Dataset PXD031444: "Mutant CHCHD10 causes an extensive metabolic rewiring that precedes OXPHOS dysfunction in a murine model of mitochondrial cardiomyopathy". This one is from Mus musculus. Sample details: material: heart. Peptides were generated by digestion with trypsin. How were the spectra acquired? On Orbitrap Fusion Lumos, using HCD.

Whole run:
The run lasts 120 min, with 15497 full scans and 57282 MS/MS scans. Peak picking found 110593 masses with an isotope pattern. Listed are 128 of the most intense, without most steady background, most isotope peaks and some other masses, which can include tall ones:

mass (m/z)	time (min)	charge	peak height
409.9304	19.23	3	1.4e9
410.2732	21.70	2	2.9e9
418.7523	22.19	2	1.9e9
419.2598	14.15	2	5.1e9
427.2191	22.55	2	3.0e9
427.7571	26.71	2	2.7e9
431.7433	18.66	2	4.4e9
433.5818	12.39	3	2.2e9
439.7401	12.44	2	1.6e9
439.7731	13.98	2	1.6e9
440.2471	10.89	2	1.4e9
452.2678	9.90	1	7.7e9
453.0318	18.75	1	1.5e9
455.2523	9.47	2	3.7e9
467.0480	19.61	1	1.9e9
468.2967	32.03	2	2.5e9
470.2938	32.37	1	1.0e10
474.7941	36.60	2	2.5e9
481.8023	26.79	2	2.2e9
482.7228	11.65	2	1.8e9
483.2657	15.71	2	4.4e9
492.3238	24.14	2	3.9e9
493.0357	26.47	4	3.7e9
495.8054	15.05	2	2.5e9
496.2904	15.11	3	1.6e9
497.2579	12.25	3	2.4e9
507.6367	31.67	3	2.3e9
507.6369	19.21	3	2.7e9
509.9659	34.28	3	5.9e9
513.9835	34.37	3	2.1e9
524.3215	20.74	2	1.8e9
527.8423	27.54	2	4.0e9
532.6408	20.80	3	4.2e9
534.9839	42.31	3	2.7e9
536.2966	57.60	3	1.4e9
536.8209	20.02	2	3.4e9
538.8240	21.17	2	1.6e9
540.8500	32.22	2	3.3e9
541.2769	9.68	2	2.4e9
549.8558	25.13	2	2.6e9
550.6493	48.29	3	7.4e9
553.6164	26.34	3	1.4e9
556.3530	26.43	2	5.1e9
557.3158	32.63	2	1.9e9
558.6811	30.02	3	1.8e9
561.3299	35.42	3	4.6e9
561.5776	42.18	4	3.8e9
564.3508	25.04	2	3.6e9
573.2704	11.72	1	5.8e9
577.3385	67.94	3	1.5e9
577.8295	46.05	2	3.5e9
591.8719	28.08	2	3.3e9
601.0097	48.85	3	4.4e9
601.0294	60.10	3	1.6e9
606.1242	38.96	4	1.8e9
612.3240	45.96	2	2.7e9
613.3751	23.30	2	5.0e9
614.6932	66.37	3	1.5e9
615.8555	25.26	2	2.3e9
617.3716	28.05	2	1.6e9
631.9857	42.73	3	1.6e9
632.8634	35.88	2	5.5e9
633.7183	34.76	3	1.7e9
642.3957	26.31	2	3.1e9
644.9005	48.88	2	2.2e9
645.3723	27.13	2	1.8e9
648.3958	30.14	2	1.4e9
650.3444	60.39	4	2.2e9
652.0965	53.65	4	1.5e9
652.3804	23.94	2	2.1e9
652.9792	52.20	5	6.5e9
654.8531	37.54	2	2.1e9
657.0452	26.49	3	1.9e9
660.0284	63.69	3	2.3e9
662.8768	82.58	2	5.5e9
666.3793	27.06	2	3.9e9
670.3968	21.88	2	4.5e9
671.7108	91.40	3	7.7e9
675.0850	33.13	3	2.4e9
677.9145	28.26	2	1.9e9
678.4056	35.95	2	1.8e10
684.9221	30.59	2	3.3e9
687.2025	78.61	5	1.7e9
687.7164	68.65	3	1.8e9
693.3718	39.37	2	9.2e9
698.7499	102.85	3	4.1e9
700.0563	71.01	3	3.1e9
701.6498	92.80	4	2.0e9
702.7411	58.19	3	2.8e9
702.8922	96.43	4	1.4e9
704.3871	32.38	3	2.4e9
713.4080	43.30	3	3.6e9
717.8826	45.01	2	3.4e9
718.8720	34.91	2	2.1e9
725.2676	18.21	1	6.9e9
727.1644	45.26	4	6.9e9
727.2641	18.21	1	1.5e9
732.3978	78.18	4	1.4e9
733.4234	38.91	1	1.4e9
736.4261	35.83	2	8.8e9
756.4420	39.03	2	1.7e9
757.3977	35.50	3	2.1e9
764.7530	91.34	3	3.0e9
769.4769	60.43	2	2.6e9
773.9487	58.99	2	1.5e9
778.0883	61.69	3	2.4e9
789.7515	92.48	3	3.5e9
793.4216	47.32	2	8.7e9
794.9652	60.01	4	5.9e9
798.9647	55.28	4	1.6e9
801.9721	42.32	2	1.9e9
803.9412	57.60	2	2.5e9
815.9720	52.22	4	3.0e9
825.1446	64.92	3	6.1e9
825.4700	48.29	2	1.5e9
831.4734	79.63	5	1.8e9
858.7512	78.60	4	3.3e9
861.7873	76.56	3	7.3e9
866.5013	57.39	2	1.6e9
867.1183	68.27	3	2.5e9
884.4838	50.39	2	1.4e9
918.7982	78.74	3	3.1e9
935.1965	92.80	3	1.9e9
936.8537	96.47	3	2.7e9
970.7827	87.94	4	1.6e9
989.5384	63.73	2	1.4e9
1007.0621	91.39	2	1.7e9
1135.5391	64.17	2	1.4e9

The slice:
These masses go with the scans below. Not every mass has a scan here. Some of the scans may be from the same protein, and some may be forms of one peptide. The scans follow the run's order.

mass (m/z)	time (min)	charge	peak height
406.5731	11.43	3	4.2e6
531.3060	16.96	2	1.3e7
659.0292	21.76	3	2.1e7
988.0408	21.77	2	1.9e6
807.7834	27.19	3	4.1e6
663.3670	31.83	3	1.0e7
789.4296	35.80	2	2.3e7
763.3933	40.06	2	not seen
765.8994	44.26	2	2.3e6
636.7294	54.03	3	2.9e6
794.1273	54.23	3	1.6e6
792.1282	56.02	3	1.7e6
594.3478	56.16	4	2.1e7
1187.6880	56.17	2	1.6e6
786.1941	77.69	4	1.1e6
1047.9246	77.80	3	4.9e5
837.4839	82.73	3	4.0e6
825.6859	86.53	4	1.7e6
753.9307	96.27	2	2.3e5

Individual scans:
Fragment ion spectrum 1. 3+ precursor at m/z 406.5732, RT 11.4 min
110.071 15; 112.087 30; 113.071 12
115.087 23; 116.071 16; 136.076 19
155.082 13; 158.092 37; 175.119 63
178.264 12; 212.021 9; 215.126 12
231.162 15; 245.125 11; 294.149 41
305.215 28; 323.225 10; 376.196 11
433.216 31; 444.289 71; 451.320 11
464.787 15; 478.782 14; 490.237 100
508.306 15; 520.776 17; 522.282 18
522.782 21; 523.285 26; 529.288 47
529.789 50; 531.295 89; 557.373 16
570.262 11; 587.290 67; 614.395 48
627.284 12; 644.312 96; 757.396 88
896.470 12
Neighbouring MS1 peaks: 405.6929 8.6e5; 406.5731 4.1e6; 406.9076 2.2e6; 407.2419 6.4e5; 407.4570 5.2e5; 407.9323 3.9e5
Peak annotations: y6 = 490.24, y8 = 644.31, y9 = 757.40, y7 = 587.29, y1 = 175.12, b3-NH3 = 614.40, y7^2 = 294.15, y1-NH3 = 158.09, y5 = 433.22, immonium R-NH3 = 112.09, whole tag = 305.22, b2-NH3 = 557.37, b1^2 = 231.16, b8^2 = 478.78, internal-GP = 155.08, y8-NH3 = 627.28, y2-NH3 = 245.13, y4 = 376.20, y7-NH3 = 570.26
Rank 1: [TMTpro]-RLGPGGGGSR
Estimated probability: 99%
Protein: Transmembrane protein 11, mitochondrial (Tmem11, Q8BK08)

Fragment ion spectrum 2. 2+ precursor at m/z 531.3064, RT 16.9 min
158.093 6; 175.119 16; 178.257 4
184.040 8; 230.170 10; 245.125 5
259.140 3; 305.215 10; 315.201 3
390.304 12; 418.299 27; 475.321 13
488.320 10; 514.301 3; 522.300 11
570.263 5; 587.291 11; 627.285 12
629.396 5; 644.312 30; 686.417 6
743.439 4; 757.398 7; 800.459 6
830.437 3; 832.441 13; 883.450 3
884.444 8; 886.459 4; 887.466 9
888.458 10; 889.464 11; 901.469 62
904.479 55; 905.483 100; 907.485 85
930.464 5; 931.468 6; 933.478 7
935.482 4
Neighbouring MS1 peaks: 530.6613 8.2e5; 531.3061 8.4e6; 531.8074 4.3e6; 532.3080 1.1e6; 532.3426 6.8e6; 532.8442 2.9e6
Relative to scan 1, the neutral mass is about 156.10 Da lighter. The peaks in common include that scan's y1, y7 and y8.
Peak annotations: y8 = 644.31, b1 = 418.30, y1 = 175.12, b2 = 475.32, y8-NH3 = 627.29, a1 = 390.30, precursor-H2O^2 = 522.30, y7 = 587.29, whole tag = 305.22, y1-NH3 = 158.09, b7 = 800.46, b5 = 686.42, y2-NH3 = 245.13, y7-NH3 = 570.26, b4 = 629.40, b6 = 743.44
Rank 1: [TMTpro]-LGPGGGGSR
Estimated probability: 99%
Protein: Transmembrane protein 11, mitochondrial (Tmem11, Q8BK08)

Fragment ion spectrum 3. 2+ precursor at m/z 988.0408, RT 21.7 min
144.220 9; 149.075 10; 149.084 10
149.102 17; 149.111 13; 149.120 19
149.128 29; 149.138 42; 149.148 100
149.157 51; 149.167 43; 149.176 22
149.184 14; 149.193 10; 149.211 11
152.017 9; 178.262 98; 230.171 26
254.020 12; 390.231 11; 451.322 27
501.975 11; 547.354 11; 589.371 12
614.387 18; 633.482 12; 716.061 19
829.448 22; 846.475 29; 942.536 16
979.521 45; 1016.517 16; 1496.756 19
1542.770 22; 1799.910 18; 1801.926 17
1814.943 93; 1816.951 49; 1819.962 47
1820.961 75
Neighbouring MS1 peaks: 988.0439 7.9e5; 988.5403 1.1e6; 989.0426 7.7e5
Peak annotations: precursor-NH3^2 = 979.52, b4 = 846.48, y1 = 451.32, b4-NH3 = 829.45, y2 = 614.39, y5 = 1016.52, b5-NH3 = 942.54, b2 = 589.37
Rank 1: [TMTpro]-QRQEIC[Carbamidomethyl]QNYK[TMTpro]
Estimated probability: 99%
Protein: Annexin A6 (Anxa6, P14824)

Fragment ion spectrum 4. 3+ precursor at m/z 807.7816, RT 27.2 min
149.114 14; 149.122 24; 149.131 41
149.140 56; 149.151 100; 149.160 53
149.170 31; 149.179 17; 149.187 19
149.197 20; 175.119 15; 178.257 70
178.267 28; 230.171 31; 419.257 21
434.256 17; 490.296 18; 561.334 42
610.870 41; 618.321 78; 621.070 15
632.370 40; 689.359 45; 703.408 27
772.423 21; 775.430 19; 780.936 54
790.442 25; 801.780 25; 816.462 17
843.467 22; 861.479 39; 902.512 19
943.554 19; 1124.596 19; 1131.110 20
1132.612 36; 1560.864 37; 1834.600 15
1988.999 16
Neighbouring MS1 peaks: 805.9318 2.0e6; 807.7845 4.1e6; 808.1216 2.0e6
Peak annotations: y6 = 618.32, y13^2 = 780.94, y7 = 689.36, b3 = 561.33, y9^2 = 610.87, b4 = 632.37, b7 = 861.48, y13 = 1560.86, b5 = 703.41, b6 = 790.44, precursor-H2O^3 = 801.78, b7-H2O = 843.47, b1 = 419.26, b6-H2O = 772.42, b14^2 = 902.51, b2 = 490.30, y14^2 = 816.46, y1 = 175.12
Rank 1: [TMTpro]-NAAAASAPGADK[TMTpro]VAPGTSTR
Estimated probability: 99%
Protein: Large ribosomal subunit protein mL53 (Mrpl53, Q9D1H8)

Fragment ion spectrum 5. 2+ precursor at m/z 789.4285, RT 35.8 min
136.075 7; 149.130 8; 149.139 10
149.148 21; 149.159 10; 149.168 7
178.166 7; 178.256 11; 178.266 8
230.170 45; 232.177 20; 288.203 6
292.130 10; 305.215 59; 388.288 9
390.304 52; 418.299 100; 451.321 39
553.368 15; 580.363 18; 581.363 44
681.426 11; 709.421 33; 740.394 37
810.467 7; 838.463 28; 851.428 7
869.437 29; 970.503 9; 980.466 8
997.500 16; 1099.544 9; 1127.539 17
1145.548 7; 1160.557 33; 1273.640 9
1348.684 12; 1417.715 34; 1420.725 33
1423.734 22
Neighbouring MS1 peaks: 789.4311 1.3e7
Peak annotations: b1 = 418.30, whole tag = 305.22, a1 = 390.30, b2 = 581.36, y1 = 451.32, y3 = 740.39, y6 = 1160.56, b3 = 709.42, y4 = 869.44, b4 = 838.46, y2 = 580.36, b6 = 1127.54, y5 = 997.50, a2 = 553.37, a3 = 681.43, internal-YQ = 292.13, a6 = 1099.54, a4 = 810.47, y4-H2O = 851.43, immonium Y = 136.08
Rank 1: [TMTpro]-LYQEC[Carbamidomethyl]EK[TMTpro]
Estimated probability: 99%
Protein: Heat shock 70 kDa protein 4L (Hspa4l, P48722)

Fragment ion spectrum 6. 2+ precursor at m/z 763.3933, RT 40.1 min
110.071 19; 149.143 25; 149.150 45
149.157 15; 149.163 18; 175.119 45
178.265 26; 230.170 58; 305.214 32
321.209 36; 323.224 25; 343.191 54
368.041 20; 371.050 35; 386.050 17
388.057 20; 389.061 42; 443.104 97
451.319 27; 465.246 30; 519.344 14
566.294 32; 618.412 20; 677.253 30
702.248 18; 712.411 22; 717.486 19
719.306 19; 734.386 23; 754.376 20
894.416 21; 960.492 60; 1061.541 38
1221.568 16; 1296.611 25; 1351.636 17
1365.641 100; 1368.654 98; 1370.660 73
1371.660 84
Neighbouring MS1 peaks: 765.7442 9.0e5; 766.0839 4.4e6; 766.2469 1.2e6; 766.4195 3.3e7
Peak annotations: y9 = 960.49, y1 = 175.12, y10 = 1061.54, whole tag = 305.21, b2 = 566.29, b1 = 465.25, b4 = 734.39, b5 = 894.42
Rank 1: [TMTpro]-C[Carbamidomethyl]TPAC[Carbamidomethyl]ISLGSR
Estimated probability: 99%
Protein: Heat shock 70 kDa protein 4L (Hspa4l, P48722)

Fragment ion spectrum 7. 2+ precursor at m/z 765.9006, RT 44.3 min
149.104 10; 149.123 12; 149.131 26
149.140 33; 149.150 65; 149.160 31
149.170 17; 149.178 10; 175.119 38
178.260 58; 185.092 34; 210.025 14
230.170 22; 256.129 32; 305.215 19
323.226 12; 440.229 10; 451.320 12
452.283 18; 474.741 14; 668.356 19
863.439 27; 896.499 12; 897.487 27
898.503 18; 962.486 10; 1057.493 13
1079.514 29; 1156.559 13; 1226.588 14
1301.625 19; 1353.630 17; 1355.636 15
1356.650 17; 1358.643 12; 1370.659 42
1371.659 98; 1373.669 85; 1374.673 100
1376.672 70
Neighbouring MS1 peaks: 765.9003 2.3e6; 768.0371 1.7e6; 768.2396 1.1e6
Peak annotations: y1 = 175.12, y9 = 1079.51, y7 = 863.44, b3 = 668.36, whole tag = 305.22, b1 = 452.28, b6 = 1057.49, b7 = 1156.56
Rank 1: [TMTpro]-FSEQTC[Carbamidomethyl]VLSR
Estimated probability: 90%
Protein: Butyrophilin-like protein 9 (Btnl9, Q8BJE2)

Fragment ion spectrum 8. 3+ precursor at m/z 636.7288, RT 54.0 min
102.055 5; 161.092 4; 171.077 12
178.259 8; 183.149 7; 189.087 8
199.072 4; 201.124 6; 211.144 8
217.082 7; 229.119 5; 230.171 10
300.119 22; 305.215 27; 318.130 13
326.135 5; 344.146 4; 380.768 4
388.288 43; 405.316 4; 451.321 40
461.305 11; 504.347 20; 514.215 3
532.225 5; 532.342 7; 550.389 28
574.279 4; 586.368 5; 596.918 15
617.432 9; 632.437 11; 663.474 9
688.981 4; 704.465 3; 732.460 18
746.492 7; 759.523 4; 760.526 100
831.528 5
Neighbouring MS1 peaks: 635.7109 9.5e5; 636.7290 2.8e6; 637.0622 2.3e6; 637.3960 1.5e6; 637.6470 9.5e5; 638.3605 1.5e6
Peak annotations: y4 = 760.53, y1 = 451.32, y2 = 550.39, whole tag = 305.22, b3-H2O = 300.12, internal-AK[TMTpro] = 504.35, internal-DLAK[TMTpro] = 732.46, y5^2 = 596.92, b3 = 318.13, b2-H2O = 171.08, y6^2 = 632.44, internal-LAK[TMTpro] = 617.43, y3 = 663.47, b2 = 189.09, internal-PL = 211.14, internal-PL-CO = 183.15, y8^2 = 746.49, internal-SE = 217.08, internal-EV-CO = 201.12, internal-EV = 229.12, b5 = 532.23, immonium E = 102.06, internal-EVD-H2O = 326.14, internal-EVD = 344.15, y4^2 = 380.77, a2 = 161.09, internal-SE-H2O = 199.07, y7^2 = 688.98, b5-H2O = 514.22
Rank 1: TSEVDLAK[TMTpro]PLVK[TMTpro]
Estimated probability: 99%
Protein: Programmed cell death 6-interacting protein (Pdcd6ip, Q9WU78)

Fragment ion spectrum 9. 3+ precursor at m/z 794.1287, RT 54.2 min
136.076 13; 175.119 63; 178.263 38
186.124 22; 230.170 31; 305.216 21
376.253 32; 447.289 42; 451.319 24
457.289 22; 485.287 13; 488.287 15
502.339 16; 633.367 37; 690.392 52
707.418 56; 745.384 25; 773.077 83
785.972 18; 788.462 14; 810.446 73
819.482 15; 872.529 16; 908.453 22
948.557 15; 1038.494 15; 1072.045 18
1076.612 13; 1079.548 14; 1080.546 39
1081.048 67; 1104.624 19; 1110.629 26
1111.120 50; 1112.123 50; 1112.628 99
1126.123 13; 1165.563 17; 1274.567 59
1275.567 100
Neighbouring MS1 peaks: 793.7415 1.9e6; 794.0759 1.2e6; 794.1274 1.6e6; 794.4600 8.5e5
Peak annotations: b8 = 810.45, y1 = 175.12, a5 = 457.29, whole tag = 305.22, y11^2 = 785.97, y4 = 502.34, y8 = 872.53, y14^2 = 948.56, precursor-NH3^3 = 788.46, b5 = 485.29
Rank 1: SALGRPLDK[TMTpro]HEGALETLLR
Estimated probability: 80%
Protein: Programmed cell death 6-interacting protein (Pdcd6ip, Q9WU78), if the peptide is right

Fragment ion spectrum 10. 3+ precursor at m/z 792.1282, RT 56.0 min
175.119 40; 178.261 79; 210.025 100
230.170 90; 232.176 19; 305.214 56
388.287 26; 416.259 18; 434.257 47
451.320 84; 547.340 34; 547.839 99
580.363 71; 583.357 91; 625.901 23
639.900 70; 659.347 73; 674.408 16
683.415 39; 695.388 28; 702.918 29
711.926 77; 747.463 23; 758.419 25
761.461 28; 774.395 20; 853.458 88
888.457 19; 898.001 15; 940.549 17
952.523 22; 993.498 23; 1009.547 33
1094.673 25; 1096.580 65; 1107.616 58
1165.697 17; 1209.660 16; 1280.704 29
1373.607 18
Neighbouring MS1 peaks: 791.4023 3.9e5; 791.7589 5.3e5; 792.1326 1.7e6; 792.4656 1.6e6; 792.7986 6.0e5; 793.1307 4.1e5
Peak annotations: b4^2 = 547.84, b5^2 = 583.36, y5 = 853.46, y1 = 451.32, b8^2 = 711.93, y2 = 580.36, b6^2 = 639.90, y8 = 1096.58, whole tag = 305.21, b1 = 434.26, b7^2 = 683.42, b2 = 547.34, y7 = 1009.55, y10 = 1280.70, b8-H2O^2 = 702.92, y3 = 695.39, b9^2 = 761.46, b4 = 1094.67, y6 = 952.52, b5 = 1165.70, y9 = 1209.66, b7-H2O^2 = 674.41, b12^2 = 898.00
Rank 1: [TMTpro]-EIK[TMTpro]DAISGVGTDEK[TMTpro]
Estimated probability: 99%
Protein: Annexin A6 (Anxa6, P14824)

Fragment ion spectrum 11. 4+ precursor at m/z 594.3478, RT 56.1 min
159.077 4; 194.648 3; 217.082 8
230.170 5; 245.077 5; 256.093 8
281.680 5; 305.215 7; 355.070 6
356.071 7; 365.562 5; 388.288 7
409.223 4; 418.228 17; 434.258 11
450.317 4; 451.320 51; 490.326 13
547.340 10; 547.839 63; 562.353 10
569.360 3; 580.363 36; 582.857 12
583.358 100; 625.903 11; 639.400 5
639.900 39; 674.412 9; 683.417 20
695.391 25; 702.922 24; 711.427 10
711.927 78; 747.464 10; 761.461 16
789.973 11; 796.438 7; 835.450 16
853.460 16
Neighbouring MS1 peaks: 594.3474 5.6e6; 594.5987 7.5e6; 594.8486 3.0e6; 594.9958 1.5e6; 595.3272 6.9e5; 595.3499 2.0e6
The same neutral mass as scan 10, at another charge and at about the same time. The peaks in common include that scan's b6^2, b7^2, b8^2, b9^2, y1, y2, y3 and y5.
Peak annotations: b5^2 = 583.36, b8^2 = 711.93, b4^2 = 547.84, y1 = 451.32, b6^2 = 639.90, y2 = 580.36, y3 = 695.39, b8-H2O^2 = 702.92, b7^2 = 683.42, y5-H2O^2 = 418.23, b9^2 = 761.46, y5 = 853.46, y5-H2O = 835.45, b3^2 = 490.33, b10^2 = 789.97, b1 = 434.26, b2 = 547.34, y2-H2O = 562.35, b7-H2O^2 = 674.41, internal-TD = 217.08, y4 = 796.44, whole tag = 305.22, internal-DE = 245.08, y2-H2O^2 = 281.68, internal-GT = 159.08
Rank 1: [TMTpro]-EIK[TMTpro]DAISGVGTDEK[TMTpro]
Estimated probability: 99%
Protein: Annexin A6 (Anxa6, P14824)

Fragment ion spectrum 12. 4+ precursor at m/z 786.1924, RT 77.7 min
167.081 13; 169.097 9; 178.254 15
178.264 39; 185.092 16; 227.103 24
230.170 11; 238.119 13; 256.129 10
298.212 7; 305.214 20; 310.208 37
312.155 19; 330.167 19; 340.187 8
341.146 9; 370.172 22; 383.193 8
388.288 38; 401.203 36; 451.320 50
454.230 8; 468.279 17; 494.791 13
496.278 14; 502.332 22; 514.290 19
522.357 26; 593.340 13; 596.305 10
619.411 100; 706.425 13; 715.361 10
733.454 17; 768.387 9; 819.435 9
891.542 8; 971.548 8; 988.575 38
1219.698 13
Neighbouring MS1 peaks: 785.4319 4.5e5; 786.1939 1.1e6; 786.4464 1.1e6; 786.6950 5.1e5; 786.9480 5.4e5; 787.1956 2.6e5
Peak annotations: y3 = 619.41, y1 = 451.32, y7 = 988.58, y3^2 = 310.21, b4 = 401.20, y2 = 522.36, internal-PE = 227.10, internal-PSAN = 370.17, whole tag = 305.21, b3-H2O = 312.16, b5 = 514.29, b3 = 330.17, y4 = 733.45, internal-PS = 185.09, b5-H2O = 496.28, internal-LC[Carbamidomethyl]K[TMTpro] = 706.43, b8 = 1219.70, internal-PS-H2O = 167.08, y7^2 = 494.79, internal-PSA-H2O = 238.12, internal-C[Carbamidomethyl]K[TMTpro] = 593.34, internal-PSA = 256.13, internal-PELNAA = 596.31, internal-C[Carbamidomethyl]K[TMTpro]PE = 819.44, internal-PA = 169.10, internal-PELN = 454.23, internal-PEL = 340.19, b4-H2O = 383.19, y7-NH3 = 971.55, internal-IAL = 298.21
Rank 1: DTIALLC[Carbamidomethyl]K[TMTpro]PEPELNAAIPSANPAK[TMTpro]
Estimated probability: 90%
Protein: Programmed cell death 6-interacting protein (Pdcd6ip, Q9WU78)

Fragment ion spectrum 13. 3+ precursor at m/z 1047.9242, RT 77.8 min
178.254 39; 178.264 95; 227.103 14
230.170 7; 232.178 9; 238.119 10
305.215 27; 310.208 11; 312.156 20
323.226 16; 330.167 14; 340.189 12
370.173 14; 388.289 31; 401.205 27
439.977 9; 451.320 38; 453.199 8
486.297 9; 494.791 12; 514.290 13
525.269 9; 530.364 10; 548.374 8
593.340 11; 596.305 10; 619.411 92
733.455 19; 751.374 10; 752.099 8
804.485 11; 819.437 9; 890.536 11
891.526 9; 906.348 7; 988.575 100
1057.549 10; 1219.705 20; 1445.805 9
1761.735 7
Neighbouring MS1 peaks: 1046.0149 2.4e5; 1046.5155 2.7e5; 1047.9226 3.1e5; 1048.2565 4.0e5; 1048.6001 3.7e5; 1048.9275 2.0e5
The same neutral mass as scan 12, at another charge and at about the same time. The peaks in common include scan 12's b5, b8, y1, y3, y3^2, y4, y7 and y7^2.
Peak annotations: y7 = 988.58, y3 = 619.41, y1 = 451.32, whole tag = 305.22, b4 = 401.21, b8 = 1219.71, b3-H2O = 312.16, y4 = 733.46, internal-PE = 227.10, internal-PSAN = 370.17, b3 = 330.17, b5 = 514.29, internal-PEL = 340.19, y7^2 = 494.79, y3^2 = 310.21, y5 = 804.49, internal-C[Carbamidomethyl]K[TMTpro] = 593.34, internal-K[TMTpro]P = 530.36, internal-PELNAA = 596.31, a5 = 486.30, b10 = 1445.81, y6 = 891.53, internal-PELNA = 525.27, internal-C[Carbamidomethyl]K[TMTpro]PE = 819.44, internal-PEPE = 453.20
Rank 1: DTIALLC[Carbamidomethyl]K[TMTpro]PEPELNAAIPSANPAK[TMTpro]
Estimated probability: 90%
Protein: Programmed cell death 6-interacting protein (Pdcd6ip, Q9WU78)

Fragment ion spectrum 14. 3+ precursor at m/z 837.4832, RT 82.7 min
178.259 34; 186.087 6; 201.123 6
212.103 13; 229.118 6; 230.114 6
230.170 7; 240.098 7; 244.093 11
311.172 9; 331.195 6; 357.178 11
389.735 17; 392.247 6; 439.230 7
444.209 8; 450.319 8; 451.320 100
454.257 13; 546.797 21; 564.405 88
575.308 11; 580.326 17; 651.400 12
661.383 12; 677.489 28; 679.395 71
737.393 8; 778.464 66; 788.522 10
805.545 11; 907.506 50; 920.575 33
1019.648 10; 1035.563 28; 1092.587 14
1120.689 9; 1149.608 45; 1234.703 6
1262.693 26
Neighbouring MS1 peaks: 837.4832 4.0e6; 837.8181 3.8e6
Peak annotations: y1 = 451.32, y2 = 564.41, b4 = 679.40, b5 = 778.46, b6 = 907.51, b9 = 1149.61, y5 = 920.58, y3 = 677.49, b7 = 1035.56, b10 = 1262.69, b3 = 580.33, b8 = 1092.59, internal-QT-H2O = 212.10, b4-H2O = 661.38, a4 = 651.40, y4 = 805.55, internal-VEQ = 357.18, internal-DQ = 244.09, y4-NH3 = 788.52, y6 = 1019.65, y7 = 1120.69, internal-QTVD = 444.21, internal-QG = 186.09, internal-QT = 230.11, internal-TV = 201.12, internal-VE = 229.12, b1 = 392.25, a10 = 1234.70
Rank 1: [TMTpro]-STSVVEQGGIQTVDQLIK[TMTpro]
Estimated probability: 99%
Protein: Programmed cell death 6-interacting protein (Pdcd6ip, Q9WU78)

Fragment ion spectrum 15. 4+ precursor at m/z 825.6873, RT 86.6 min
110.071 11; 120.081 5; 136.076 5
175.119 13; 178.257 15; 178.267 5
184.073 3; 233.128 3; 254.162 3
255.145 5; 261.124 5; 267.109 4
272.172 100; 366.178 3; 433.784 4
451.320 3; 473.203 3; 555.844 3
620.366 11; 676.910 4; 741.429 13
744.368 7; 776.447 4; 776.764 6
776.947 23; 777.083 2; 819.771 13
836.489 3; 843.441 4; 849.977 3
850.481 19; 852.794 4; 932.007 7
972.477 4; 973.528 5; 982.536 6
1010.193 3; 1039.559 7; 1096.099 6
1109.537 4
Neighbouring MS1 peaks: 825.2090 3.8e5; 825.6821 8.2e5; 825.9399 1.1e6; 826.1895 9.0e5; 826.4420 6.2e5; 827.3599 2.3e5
Peak annotations: y2 = 272.17, b8^2 = 776.95, b9^2 = 850.48, y1 = 175.12, b15^3 = 819.77, b7^2 = 741.43, b5^2 = 620.37, immonium H = 110.07, y6 = 744.37, b10^2 = 932.01, b12^2 = 1039.56, b11^2 = 982.54, b14^3 = 776.76, b13^2 = 1096.10, y2-NH3 = 255.15, immonium Y = 136.08, internal-PY = 261.12, b11-H2O^2 = 973.53, immonium F = 120.08, y8 = 972.48, y7 = 843.44, b2^2 = 433.78, b16^3 = 852.79, y9 = 1109.54, internal-HE = 267.11, b6^2 = 676.91, internal-PY-CO = 233.13, internal-PYPD = 473.20, internal-HEV = 366.18, b4^2 = 555.84, b20^3 = 1010.19, y2-H2O = 254.16
Rank 1: [TMTpro]-K[TMTpro]EPFELEAFYTNLHEVPYPDPR
Estimated probability: 99%
Protein: Heat shock 70 kDa protein 4L (Hspa4l, P48722)

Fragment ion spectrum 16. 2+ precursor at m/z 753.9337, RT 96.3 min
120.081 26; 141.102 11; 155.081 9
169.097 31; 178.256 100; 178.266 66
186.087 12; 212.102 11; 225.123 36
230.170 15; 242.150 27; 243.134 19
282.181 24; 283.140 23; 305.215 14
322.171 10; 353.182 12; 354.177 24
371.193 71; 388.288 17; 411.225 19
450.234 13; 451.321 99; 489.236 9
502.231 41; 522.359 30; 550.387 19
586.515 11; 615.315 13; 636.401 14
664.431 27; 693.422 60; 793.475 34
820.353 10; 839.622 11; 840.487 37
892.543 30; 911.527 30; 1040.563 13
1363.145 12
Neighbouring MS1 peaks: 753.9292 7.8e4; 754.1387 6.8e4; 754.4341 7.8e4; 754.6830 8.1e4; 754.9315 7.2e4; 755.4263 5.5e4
Peak annotations: y1 = 451.32, b3 = 371.19, b4 = 502.23, b2-H2O = 225.12, y4 = 793.48, y5 = 892.54, y3 = 664.43, b2 = 243.13, y2 = 550.39, whole tag = 305.22, b5 = 615.32, b3-H2O = 353.18
Rank 1: [Acetyl]-SLQMIVENVK[TMTpro]
Estimated probability: 99%
Protein: Katanin p60 ATPase-containing subunit A1 (Katna1, Q9WV86)

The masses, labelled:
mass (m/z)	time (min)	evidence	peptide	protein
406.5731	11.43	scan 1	[TMTpro]-RLGPGGGGSR	Tmem11
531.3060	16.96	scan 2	[TMTpro]-LGPGGGGSR	Tmem11
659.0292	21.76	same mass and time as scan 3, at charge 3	[TMTpro]-QRQEIC[Carbamidomethyl]QNYK[TMTpro]	Anxa6
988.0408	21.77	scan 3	[TMTpro]-QRQEIC[Carbamidomethyl]QNYK[TMTpro]	Anxa6
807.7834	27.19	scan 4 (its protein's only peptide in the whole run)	[TMTpro]-NAAAASAPGADK[TMTpro]VAPGTSTR	Mrpl53 (rests on one peptide)
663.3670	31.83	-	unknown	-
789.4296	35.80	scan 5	[TMTpro]-LYQEC[Carbamidomethyl]EK[TMTpro]	Hspa4l
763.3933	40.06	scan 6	[TMTpro]-C[Carbamidomethyl]TPAC[Carbamidomethyl]ISLGSR	Hspa4l
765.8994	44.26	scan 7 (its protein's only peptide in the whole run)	[TMTpro]-FSEQTC[Carbamidomethyl]VLSR	Btnl9 (rests on one peptide)
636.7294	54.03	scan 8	TSEVDLAK[TMTpro]PLVK[TMTpro]	Pdcd6ip
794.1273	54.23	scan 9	SALGRPLDK[TMTpro]HEGALETLLR (uncertain)	Pdcd6ip, if the peptide is right
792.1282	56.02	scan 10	[TMTpro]-EIK[TMTpro]DAISGVGTDEK[TMTpro]	Anxa6
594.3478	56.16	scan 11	[TMTpro]-EIK[TMTpro]DAISGVGTDEK[TMTpro]	Anxa6
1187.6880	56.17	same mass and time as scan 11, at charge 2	[TMTpro]-EIK[TMTpro]DAISGVGTDEK[TMTpro]	Anxa6
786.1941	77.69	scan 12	DTIALLC[Carbamidomethyl]K[TMTpro]PEPELNAAIPSANPAK[TMTpro]	Pdcd6ip
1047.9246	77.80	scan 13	DTIALLC[Carbamidomethyl]K[TMTpro]PEPELNAAIPSANPAK[TMTpro]	Pdcd6ip
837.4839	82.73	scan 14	[TMTpro]-STSVVEQGGIQTVDQLIK[TMTpro]	Pdcd6ip
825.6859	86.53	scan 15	[TMTpro]-K[TMTpro]EPFELEAFYTNLHEVPYPDPR	Hspa4l
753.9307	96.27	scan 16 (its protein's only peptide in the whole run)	[Acetyl]-SLQMIVENVK[TMTpro]	Katna1 (rests on one peptide)

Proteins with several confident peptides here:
- Scans 1 and 2: 2 peptides of Transmembrane protein 11, mitochondrial (Tmem11, Q8BK08). These scans cover residues 8-17 of its 190 residues.
- Scans 3, 10 and 11: 2 peptides of Annexin A6 (Anxa6, P14824). These scans cover residues 54-63 and 100-113 of its 673 residues.
- Scans 5, 6 and 15: 3 peptides of Heat shock 70 kDa protein 4L (Hspa4l, P48722). These scans cover residues 34-44, 266-272 and 437-458 of its 838 residues.
- Scans 8, 12, 13 and 14: 3 peptides of Programmed cell death 6-interacting protein (Pdcd6ip, Q9WU78). These scans cover residues 12-23, 421-438 and 518-541 of its 869 residues. Scan 9 may belong here too.